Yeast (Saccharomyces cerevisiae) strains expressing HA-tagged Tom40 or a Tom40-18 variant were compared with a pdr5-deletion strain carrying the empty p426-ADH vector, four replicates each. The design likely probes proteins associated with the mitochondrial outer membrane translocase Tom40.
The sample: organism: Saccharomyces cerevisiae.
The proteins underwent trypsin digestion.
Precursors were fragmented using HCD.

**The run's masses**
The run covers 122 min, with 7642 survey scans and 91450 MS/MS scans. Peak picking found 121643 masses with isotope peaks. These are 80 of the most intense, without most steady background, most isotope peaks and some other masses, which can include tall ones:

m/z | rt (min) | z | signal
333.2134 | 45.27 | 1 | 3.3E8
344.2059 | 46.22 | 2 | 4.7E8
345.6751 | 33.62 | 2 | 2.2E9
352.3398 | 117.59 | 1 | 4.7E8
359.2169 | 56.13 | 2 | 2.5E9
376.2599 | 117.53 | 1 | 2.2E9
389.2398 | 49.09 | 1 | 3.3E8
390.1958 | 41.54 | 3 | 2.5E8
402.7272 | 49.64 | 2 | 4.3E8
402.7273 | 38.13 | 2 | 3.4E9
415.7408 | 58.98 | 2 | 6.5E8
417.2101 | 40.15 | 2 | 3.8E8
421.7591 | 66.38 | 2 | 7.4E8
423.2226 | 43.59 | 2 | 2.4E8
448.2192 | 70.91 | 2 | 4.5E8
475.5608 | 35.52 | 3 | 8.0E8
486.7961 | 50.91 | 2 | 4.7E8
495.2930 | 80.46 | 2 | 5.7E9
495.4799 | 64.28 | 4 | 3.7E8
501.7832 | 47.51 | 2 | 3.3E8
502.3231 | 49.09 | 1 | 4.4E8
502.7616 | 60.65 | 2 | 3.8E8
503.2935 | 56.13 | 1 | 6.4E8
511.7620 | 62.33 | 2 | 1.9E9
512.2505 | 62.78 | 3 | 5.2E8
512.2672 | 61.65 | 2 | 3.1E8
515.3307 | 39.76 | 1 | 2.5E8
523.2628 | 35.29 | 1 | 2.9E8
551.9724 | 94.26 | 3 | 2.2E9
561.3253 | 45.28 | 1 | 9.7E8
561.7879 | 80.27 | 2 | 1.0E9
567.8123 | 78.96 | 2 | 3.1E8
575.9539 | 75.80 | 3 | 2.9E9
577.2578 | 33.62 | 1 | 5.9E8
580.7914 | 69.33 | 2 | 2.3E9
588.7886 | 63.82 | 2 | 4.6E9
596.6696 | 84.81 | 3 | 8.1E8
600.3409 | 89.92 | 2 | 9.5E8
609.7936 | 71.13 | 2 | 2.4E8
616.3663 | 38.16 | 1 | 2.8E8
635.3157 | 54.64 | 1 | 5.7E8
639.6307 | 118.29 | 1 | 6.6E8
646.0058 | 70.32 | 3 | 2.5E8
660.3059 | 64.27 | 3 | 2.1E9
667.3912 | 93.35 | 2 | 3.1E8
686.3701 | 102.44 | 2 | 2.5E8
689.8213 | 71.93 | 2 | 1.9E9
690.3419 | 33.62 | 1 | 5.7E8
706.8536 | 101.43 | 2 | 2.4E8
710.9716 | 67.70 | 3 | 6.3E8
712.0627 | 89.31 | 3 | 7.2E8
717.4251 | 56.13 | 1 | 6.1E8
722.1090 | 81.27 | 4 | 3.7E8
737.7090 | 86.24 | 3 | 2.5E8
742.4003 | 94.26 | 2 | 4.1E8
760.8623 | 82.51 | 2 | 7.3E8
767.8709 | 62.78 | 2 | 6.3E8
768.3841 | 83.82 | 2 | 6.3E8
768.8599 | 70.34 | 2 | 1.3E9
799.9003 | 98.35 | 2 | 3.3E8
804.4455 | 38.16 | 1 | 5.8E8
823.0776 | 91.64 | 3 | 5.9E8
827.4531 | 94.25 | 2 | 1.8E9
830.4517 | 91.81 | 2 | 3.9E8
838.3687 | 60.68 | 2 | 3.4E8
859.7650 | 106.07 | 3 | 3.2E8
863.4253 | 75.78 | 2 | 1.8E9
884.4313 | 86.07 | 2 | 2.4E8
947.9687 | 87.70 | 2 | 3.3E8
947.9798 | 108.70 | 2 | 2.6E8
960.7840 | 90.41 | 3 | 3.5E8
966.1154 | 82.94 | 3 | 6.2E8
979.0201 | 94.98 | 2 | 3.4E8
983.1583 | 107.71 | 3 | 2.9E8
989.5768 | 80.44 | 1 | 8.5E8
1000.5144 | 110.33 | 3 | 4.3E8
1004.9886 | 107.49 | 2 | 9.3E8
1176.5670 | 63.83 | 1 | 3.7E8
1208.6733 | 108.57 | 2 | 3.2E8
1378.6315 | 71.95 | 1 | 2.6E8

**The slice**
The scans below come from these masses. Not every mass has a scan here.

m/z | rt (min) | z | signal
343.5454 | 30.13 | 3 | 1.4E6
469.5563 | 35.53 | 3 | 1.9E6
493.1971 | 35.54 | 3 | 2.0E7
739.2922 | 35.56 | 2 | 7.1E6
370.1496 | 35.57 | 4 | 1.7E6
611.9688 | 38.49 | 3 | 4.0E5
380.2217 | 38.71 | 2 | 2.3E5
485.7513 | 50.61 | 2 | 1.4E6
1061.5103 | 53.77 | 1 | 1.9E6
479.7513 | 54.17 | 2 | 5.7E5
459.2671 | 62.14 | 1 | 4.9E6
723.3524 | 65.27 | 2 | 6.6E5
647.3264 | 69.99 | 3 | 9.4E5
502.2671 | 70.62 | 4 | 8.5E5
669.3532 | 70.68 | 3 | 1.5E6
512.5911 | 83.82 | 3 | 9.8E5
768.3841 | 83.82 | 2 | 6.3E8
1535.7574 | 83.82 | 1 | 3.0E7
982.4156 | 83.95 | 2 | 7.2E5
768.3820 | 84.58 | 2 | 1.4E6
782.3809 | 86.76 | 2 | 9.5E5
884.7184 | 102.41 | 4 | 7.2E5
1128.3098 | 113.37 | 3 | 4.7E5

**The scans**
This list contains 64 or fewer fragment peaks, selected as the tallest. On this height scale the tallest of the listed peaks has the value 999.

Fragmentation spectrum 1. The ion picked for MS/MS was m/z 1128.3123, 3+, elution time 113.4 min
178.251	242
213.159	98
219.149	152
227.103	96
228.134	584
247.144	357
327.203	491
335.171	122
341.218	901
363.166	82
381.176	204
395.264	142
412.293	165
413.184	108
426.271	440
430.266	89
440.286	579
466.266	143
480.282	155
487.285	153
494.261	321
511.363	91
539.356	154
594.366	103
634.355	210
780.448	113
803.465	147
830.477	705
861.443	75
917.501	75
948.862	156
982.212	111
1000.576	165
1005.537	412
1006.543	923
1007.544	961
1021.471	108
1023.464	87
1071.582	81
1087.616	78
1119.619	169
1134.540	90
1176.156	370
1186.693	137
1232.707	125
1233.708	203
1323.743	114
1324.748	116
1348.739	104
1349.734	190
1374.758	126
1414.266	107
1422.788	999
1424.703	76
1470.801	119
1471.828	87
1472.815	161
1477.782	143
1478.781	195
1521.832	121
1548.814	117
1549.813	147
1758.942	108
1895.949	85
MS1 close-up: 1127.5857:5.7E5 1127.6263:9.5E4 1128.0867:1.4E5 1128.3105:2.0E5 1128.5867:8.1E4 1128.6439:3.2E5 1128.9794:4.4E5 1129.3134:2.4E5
Putative peptide: INLVVPGPELPLVNGITSVFHSVGIPVFGPSVK
ID confidence: 90%
Fragment matches:
* 430.27 = y4
* 487.29 = y5
* 634.36 = y6
* 830.48 = y8
* 1000.58 = y10
* 1186.69 = y12
* 1323.74 = y13
* 1470.80 = y14
* 1176.16 = y23(2+)
* 1232.71 = y24(2+)
* 1422.79 = y28(2+)
* 228.13 = b2
* 341.22 = b3
* 440.29 = b4
* 539.36 = b5
* 1414.27 = y28-NH3(2+)
* 412.29 = a4
* 511.36 = a5
* 327.20 = internal NLV
* 381.18 = internal PGPE
* 426.27 = internal NLVV
* 494.26 = internal PGPEL
* 1324.75 = y13 13C

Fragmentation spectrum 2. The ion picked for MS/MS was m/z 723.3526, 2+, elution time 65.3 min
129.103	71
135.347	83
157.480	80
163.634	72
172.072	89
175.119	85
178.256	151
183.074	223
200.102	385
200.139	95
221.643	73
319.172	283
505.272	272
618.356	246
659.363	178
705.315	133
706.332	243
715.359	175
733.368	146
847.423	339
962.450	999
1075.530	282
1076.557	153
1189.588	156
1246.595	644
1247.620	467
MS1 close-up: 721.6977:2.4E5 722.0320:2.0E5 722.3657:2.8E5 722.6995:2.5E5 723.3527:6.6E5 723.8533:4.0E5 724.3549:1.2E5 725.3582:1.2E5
Putative peptide: AQGNIDNDLSVSGR
ID confidence: 99%
Fragment matches:
* 175.12 = y1
* 319.17 = y3
* 505.27 = y5
* 618.36 = y6
* 847.42 = y8
* 962.45 = y9
* 1075.53 = y10
* 1189.59 = y11
* 1246.60 = y12
* 200.10 = b2
* 183.07 = b2-NH3
* 172.07 = internal GN

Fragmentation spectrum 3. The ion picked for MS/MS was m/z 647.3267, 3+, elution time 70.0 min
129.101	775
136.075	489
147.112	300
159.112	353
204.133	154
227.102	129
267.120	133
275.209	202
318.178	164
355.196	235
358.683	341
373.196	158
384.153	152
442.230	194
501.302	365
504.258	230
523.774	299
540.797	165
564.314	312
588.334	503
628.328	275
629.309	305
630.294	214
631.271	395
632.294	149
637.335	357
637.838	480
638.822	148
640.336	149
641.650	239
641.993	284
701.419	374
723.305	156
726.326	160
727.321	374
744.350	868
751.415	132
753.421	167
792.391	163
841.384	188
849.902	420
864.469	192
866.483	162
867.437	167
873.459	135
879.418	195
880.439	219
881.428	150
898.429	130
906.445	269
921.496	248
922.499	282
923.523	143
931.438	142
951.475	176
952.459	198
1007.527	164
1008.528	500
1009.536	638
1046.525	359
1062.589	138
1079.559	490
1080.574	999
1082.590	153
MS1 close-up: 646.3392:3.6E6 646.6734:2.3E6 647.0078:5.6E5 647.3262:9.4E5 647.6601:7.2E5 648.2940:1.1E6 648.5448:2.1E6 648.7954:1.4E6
Putative peptide: KIDSIIHEHEAYWNGK
ID confidence: 99%
Fragment matches:
* 147.11 = y1
* 204.13 = y2
* 318.18 = y3
* 504.26 = y4
* 792.39 = y13(2+)
* 849.90 = y14(2+)
* 906.45 = y15(2+)
* 637.34 = b11(2+)
* 129.10 = y1-H2O
* 841.38 = y14-NH3(2+)
* 628.33 = b11-H2O(2+)
* 641.65 = prec-NH3(3+)
* 136.08 = imm Y
* 637.84 = b11(2+) 13C

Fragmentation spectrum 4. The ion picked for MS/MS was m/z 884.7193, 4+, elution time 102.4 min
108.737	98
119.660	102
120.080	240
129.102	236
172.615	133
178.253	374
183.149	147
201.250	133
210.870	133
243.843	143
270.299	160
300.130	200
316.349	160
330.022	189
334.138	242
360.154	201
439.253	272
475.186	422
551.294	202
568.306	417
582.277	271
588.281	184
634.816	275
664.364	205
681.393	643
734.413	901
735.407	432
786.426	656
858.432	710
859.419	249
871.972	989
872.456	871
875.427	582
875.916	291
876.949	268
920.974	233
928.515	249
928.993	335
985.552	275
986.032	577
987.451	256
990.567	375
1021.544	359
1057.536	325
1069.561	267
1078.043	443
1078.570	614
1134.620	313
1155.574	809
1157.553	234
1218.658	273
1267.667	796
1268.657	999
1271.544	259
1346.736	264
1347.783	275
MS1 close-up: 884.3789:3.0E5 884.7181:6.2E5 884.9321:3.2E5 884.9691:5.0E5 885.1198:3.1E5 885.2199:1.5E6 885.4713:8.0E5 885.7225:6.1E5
Putative peptide: KNPEVLPFDDIINANIGNPQQLDQKPLTFTR
ID confidence: 90%
Fragment matches:
* 734.41 = y6
* 990.57 = y8
* 1346.74 = y11
* 786.43 = y13(2+)
* 871.97 = y15(2+)
* 928.52 = y16(2+)
* 1134.62 = y20(2+)
* 568.31 = b5
* 681.39 = b6
* 1155.57 = b10
* 1268.66 = b11
* 1069.56 = y19-NH3(2+)
* 664.36 = b6-NH3
* 300.13 = internal NAN
* 360.15 = internal PFD
* 439.25 = internal PEVL
* 120.08 = imm F

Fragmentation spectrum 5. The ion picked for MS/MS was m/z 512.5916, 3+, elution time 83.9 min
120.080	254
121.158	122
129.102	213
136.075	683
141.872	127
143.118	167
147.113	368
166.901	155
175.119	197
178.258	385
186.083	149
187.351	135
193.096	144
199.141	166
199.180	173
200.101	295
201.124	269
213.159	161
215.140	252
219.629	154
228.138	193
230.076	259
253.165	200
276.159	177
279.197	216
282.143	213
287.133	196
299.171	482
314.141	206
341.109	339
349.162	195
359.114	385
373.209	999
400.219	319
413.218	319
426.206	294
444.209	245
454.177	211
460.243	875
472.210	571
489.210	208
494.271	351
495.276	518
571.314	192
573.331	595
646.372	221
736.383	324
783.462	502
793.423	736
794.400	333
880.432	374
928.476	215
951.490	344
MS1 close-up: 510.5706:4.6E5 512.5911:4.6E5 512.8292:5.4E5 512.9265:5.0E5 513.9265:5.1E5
Putative peptide: EDNLIASGYLSPEK
ID confidence: 99%
Fragment matches:
* 147.11 = y1
* 276.16 = y2
* 373.21 = y3
* 460.24 = y4
* 573.33 = y5
* 736.38 = y6
* 793.42 = y7
* 880.43 = y8
* 951.49 = y9
* 359.11 = b3
* 472.21 = b4
* 129.10 = y1-H2O
* 341.11 = b3-H2O
* 444.21 = a4
* 201.12 = internal LS
* 230.08 = internal DN
* 136.08 = imm Y

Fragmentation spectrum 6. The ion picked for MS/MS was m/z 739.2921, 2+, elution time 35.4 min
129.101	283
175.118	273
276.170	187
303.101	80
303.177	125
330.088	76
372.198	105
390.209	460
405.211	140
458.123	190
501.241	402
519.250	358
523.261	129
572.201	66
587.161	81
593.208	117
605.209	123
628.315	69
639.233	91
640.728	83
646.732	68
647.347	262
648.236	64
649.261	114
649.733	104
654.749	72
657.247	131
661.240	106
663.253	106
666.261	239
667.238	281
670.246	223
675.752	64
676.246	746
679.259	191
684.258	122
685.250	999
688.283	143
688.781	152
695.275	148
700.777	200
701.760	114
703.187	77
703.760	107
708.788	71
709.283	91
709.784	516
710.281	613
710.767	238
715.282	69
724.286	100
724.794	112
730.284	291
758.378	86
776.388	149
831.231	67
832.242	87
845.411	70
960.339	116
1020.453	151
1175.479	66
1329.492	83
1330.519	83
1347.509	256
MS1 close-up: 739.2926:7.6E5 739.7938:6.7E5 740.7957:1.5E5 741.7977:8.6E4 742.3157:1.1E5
Putative peptide: FKEEDEKESQR plus an iron(III) ion in place of three protons (+52.911 Da), site not determined
ID confidence: 90%
Fragment matches:
* 175.12 = y1
* 303.18 = y2
* 390.21 = y3
* 519.25 = y4
* 647.35 = y5
* 776.39 = y6
* 1020.45 = y8
* 1330.52 = y10
* 276.17 = b2
* 458.12 = b3
* 587.16 = b4
* 831.23 = b6
* 372.20 = y3-H2O
* 501.24 = y4-H2O
* 758.38 = y6-H2O
* 657.25 = y10-NH3(2+)
* 730.28 = prec-H2O(2+)

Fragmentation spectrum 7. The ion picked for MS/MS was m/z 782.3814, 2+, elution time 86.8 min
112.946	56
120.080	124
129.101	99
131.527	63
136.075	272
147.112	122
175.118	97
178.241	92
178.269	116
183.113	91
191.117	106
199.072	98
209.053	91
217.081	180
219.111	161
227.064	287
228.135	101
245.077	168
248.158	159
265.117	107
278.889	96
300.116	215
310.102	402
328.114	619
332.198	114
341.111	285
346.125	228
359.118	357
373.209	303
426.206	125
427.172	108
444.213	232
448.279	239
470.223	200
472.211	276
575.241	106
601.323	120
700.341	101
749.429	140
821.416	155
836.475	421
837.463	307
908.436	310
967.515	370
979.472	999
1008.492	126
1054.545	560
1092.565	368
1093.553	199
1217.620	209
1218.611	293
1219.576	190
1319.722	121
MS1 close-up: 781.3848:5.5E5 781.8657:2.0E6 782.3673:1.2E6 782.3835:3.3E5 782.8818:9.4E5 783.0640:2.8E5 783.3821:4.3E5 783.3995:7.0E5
Relative to scan 5, the neutral mass is about 28.00 Da heavier. Recurring here: scan 5's b3, b4, y1 and y3. Moved by the same mass: scan 5's y5 to 601.32, y7 to 821.42, y8 to 908.44, y9 to 979.47.
Putative peptide: EDNLIASGYLS[Formyl]PEK
ID confidence: 90%
Fragment matches:
* 147.11 = y1
* 373.21 = y3
* 601.32 = y5
* 821.42 = y7
* 908.44 = y8
* 979.47 = y9
* 1092.57 = y10
* 245.08 = b2
* 359.12 = b3
* 472.21 = b4
* 129.10 = y1-H2O
* 470.22 = y4-H2O
* 227.06 = b2-H2O
* 341.11 = b3-H2O
* 217.08 = a2
* 444.21 = a4
* 136.08 = imm Y

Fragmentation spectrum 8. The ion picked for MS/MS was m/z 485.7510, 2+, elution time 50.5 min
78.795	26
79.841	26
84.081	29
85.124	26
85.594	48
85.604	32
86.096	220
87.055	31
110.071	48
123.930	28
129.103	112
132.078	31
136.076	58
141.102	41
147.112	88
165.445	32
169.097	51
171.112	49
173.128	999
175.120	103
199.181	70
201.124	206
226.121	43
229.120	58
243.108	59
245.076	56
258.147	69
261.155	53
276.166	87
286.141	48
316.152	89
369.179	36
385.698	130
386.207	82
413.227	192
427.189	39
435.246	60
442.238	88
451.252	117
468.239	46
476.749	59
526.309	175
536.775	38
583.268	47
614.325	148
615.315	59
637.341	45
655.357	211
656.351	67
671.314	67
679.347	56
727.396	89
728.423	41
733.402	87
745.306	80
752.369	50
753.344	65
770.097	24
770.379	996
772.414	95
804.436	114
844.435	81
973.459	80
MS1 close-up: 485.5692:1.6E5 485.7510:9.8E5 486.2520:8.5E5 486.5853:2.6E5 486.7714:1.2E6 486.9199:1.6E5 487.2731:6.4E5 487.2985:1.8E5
Putative peptide: SIDELHTR
ID confidence: 99%
Fragment matches:
* 175.12 = y1
* 276.17 = y2
* 413.23 = y3
* 526.31 = y4
* 655.36 = y5
* 770.38 = y6
* 385.70 = y6(2+)
* 442.24 = y7(2+)
* 201.12 = b2
* 316.15 = b3
* 637.34 = y5-H2O
* 752.37 = y6-H2O
* 753.34 = y6-NH3
* 427.19 = b4-H2O
* 173.13 = a2
* 476.75 = prec-H2O(2+)
* 229.12 = internal ID
* 245.08 = internal DE
* 86.10 = imm L/I
* 110.07 = imm H

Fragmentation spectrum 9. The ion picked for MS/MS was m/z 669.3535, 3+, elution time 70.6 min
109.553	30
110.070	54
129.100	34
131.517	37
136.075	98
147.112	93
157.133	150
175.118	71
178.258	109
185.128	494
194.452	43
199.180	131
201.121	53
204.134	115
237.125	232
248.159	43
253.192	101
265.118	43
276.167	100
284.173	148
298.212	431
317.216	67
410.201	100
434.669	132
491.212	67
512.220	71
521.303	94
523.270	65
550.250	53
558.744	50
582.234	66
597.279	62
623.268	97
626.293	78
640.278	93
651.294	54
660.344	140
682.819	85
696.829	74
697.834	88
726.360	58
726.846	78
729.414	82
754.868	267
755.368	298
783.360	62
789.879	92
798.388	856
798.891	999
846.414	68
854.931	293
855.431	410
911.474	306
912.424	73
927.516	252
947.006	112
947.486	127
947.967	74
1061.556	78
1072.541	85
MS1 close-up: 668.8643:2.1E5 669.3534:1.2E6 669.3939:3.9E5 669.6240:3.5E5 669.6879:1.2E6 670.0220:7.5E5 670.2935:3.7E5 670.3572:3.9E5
Putative peptide: IALISGGGSGHEPTHAGFIGK
ID confidence: 99%
Fragment matches:
* 147.11 = y1
* 204.13 = y2
* 317.22 = y3
* 521.30 = y5
* 729.41 = y7
* 927.52 = y9
* 697.83 = y14(2+)
* 726.36 = y15(2+)
* 754.87 = y16(2+)
* 798.39 = y17(2+)
* 854.93 = y18(2+)
* 911.47 = y19(2+)
* 185.13 = b2
* 298.21 = b3
* 789.88 = y17-NH3(2+)
* 846.41 = y18-NH3(2+)
* 1061.56 = b12-H2O
* 157.13 = a2
* 110.07 = imm H
* 755.37 = y16(2+) 13C
* 798.89 = y17(2+) 13C
* 855.43 = y18(2+) 13C

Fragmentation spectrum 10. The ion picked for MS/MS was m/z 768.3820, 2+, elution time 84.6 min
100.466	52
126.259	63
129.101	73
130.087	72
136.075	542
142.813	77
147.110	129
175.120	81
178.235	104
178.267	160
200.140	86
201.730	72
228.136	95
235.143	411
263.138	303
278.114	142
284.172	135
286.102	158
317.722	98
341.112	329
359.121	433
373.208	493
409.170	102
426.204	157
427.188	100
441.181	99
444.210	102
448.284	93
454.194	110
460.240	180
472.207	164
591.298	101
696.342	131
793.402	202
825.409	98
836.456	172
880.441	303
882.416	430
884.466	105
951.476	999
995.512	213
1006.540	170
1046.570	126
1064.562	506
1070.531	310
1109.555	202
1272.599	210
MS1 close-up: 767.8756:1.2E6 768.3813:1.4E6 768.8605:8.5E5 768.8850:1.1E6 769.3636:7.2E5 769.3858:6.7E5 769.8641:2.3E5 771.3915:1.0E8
The same neutral mass as scan 5, in a different charge state. Shared peaks include scan 5's b3, b4, y1, y3, y4, y8 and y9.
Putative peptide: EDNLIASGYLSPEK
ID confidence: 99%
Fragment matches:
* 147.11 = y1
* 373.21 = y3
* 460.24 = y4
* 793.40 = y7
* 880.44 = y8
* 951.48 = y9
* 1064.56 = y10
* 359.12 = b3
* 472.21 = b4
* 129.10 = y1-H2O
* 130.09 = y1-NH3
* 341.11 = b3-H2O
* 454.19 = b4-H2O
* 444.21 = a4
* 200.14 = internal NL-CO
* 228.14 = internal NL
* 136.08 = imm Y

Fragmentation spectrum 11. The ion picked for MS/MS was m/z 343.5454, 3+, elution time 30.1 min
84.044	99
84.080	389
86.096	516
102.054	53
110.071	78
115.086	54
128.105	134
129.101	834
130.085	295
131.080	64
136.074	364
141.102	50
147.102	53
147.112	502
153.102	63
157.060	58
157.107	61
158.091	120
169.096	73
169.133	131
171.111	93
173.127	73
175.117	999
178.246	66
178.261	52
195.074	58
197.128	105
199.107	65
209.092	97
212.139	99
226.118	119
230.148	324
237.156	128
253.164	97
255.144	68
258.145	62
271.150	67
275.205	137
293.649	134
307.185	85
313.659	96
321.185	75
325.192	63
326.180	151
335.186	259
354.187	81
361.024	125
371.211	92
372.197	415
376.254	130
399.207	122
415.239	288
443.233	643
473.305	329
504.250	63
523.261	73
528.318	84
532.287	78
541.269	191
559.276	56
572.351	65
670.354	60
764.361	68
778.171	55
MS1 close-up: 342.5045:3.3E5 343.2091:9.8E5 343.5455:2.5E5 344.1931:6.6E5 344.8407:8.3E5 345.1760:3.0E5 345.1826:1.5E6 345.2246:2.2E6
Putative peptide: RNTAIPTKK
ID confidence: 99%
Fragment matches:
* 147.11 = y1
* 275.21 = y2
* 376.25 = y3
* 473.31 = y4
* 237.16 = y4(2+)
* 271.15 = b2
* 372.20 = b3
* 443.23 = b4
* 129.10 = y1-H2O
* 130.09 = y1-NH3
* 354.19 = b3-H2O
* 415.24 = a4
* 84.08 = imm K-NH3
* 86.10 = imm L/I

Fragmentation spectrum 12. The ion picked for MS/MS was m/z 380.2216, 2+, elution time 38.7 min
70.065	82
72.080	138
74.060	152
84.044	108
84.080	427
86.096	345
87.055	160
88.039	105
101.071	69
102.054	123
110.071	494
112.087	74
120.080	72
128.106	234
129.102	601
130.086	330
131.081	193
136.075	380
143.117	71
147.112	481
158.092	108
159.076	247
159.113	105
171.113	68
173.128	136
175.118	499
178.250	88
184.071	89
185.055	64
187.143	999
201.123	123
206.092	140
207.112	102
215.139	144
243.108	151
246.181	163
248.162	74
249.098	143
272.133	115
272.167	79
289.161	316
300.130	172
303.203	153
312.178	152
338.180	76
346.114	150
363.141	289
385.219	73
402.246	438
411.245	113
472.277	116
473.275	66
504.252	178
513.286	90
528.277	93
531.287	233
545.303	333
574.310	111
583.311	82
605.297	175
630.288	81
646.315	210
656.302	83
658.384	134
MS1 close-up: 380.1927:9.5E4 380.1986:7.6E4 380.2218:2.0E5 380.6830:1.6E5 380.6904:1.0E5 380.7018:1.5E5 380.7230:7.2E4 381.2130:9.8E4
Putative peptide: TLNQGVK
ID confidence: 95%
Fragment matches:
* 147.11 = y1
* 246.18 = y2
* 303.20 = y3
* 545.30 = y5
* 658.38 = y6
* 215.14 = b2
* 129.10 = y1-H2O
* 130.09 = y1-NH3
* 528.28 = y5-NH3
* 74.06 = a1
* 187.14 = a2
* 300.13 = internal NQG
* 72.08 = imm V
* 84.04 = imm Q-NH3
* 84.08 = imm K-NH3
* 86.10 = imm L/I
* 87.06 = imm N
* 101.07 = imm Q

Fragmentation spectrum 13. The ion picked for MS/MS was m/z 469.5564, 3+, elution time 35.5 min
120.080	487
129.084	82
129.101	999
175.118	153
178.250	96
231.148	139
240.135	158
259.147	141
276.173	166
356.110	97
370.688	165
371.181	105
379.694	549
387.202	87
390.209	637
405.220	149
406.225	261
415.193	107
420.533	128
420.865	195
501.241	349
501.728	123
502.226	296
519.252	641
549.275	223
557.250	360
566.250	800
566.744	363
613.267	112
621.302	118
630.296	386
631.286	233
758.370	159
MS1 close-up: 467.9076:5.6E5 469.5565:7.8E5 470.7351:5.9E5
Against scan 6, the neutral mass is about 70.92 Da lighter. Recurring here: that scan's b2, y1, y3 and y4.
Putative peptide: FKEEDE[Dehydrated]KESQR
ID confidence: 70%
Alternatives: FKEE[Dehydrated]DEKESQR - 10%; FKEED[Dehydrated]EKESQR - 5%
Fragment matches for the first candidate:
* 175.12 = y1
* 390.21 = y3
* 519.25 = y4
* 758.37 = y6
* 379.69 = y6(2+)
* 501.73 = y8(2+)
* 566.25 = y9(2+)
* 630.30 = y10(2+)
* 420.53 = y10(3+)
* 276.17 = b2
* 501.24 = y4-H2O
* 502.23 = y4-NH3
* 370.69 = y6-H2O(2+)
* 371.18 = y6-NH3(2+)
* 557.25 = y9-H2O(2+)
* 259.15 = b2-NH3
* 387.20 = b3-H2O
* 240.14 = internal E[Dehydrated]K
* 356.11 = internal EDE[Dehydrated]
* 120.08 = imm F
* 420.87 = y10(3+) 13C

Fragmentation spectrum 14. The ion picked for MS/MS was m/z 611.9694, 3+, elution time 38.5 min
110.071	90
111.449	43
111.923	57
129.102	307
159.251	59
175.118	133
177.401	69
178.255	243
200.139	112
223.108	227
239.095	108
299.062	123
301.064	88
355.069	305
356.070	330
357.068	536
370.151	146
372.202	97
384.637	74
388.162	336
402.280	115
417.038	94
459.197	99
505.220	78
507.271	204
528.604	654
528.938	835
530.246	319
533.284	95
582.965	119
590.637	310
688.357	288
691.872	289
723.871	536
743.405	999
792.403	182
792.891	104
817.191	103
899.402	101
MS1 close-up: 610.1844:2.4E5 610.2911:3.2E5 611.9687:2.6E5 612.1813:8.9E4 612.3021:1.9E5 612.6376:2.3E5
Putative peptide: SYHAASQM[Oxidation]AKPEDVKR
ID confidence: 90%
Fragment matches:
* 175.12 = y1
* 402.28 = y3
* 743.41 = y6
* 372.20 = y6(2+)
* 688.36 = y12(2+)
* 723.87 = y13(2+)
* 792.40 = y14(2+)
* 528.60 = y14(3+)
* 388.16 = b3
* 459.20 = b4
* 530.25 = b5
* 691.87 = y13-CH4SO(2+)
* 370.15 = b3-H2O
* 899.40 = b9-CH4SO
* 223.11 = a2
* 590.64 = prec-CH4SO(3+)
* 110.07 = imm H
* 528.94 = y14(3+) 13C

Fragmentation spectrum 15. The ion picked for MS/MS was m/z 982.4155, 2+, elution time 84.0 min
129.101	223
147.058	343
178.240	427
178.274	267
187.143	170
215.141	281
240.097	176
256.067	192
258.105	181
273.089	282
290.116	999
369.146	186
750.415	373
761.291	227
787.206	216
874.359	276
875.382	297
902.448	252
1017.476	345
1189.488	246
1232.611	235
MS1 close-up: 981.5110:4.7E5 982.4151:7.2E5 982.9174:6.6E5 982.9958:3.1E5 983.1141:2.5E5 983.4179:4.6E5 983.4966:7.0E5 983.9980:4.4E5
Putative peptide: TDGKDEDLWEEQEVC[+71.0371]P
ID confidence: 60%
Fragment matches:
* 290.12 = y2
* 761.29 = b7
* 1189.49 = b10

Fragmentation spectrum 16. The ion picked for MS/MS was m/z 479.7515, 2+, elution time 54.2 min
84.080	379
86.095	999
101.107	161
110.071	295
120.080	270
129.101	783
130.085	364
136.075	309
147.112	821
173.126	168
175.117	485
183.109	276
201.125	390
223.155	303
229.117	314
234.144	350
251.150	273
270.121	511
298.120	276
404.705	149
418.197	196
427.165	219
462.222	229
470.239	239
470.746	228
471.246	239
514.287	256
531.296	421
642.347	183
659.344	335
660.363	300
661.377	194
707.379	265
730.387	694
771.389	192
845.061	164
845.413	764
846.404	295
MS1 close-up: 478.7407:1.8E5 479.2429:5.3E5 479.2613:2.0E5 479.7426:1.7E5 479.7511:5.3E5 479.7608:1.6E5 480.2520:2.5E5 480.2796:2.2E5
Putative peptide: IDAQLNER
ID confidence: 99%
Fragment matches:
* 175.12 = y1
* 418.20 = y3
* 531.30 = y4
* 659.34 = y5
* 730.39 = y6
* 845.41 = y7
* 229.12 = b2
* 201.13 = a2
* 470.75 = prec-H2O(2+)
* 471.25 = prec-NH3(2+)
* 86.10 = imm L/I

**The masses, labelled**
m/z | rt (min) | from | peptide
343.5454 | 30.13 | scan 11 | RNTAIPTKK
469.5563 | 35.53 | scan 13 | FKEEDE[Dehydrated]KESQR (site uncertain)
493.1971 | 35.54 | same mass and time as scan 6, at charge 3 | FKEEDEKESQR with an iron(III) ion in place of three protons (+52.911 Da); the site is not settled
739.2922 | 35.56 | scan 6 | FKEEDEKESQR with an iron(III) ion in place of three protons (+52.911 Da) (unlocalised)
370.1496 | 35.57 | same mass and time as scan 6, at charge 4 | FKEEDEKESQR and an iron(III) ion in place of three protons (+52.911 Da), position not fixed by the fragments
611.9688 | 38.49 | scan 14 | SYHAASQM[Oxidation]AKPEDVKR
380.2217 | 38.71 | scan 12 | TLNQGVK
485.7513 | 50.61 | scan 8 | SIDELHTR
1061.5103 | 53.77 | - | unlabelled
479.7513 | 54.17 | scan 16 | IDAQLNER
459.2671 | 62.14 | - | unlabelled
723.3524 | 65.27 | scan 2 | AQGNIDNDLSVSGR
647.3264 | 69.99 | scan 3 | KIDSIIHEHEAYWNGK
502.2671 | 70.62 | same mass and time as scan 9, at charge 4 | IALISGGGSGHEPTHAGFIGK
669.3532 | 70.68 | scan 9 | IALISGGGSGHEPTHAGFIGK
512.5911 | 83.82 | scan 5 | EDNLIASGYLSPEK
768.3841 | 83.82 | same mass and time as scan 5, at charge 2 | EDNLIASGYLSPEK
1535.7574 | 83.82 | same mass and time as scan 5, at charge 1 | EDNLIASGYLSPEK
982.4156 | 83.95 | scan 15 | TDGKDEDLWEEQEVC[+71.0371]P (uncertain)
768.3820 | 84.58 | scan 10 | EDNLIASGYLSPEK
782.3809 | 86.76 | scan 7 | EDNLIASGYLS[Formyl]PEK
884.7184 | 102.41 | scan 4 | KNPEVLPFDDIINANIGNPQQLDQKPLTFTR
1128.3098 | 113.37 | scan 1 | INLVVPGPELPLVNGITSVFHSVGIPVFGPSVK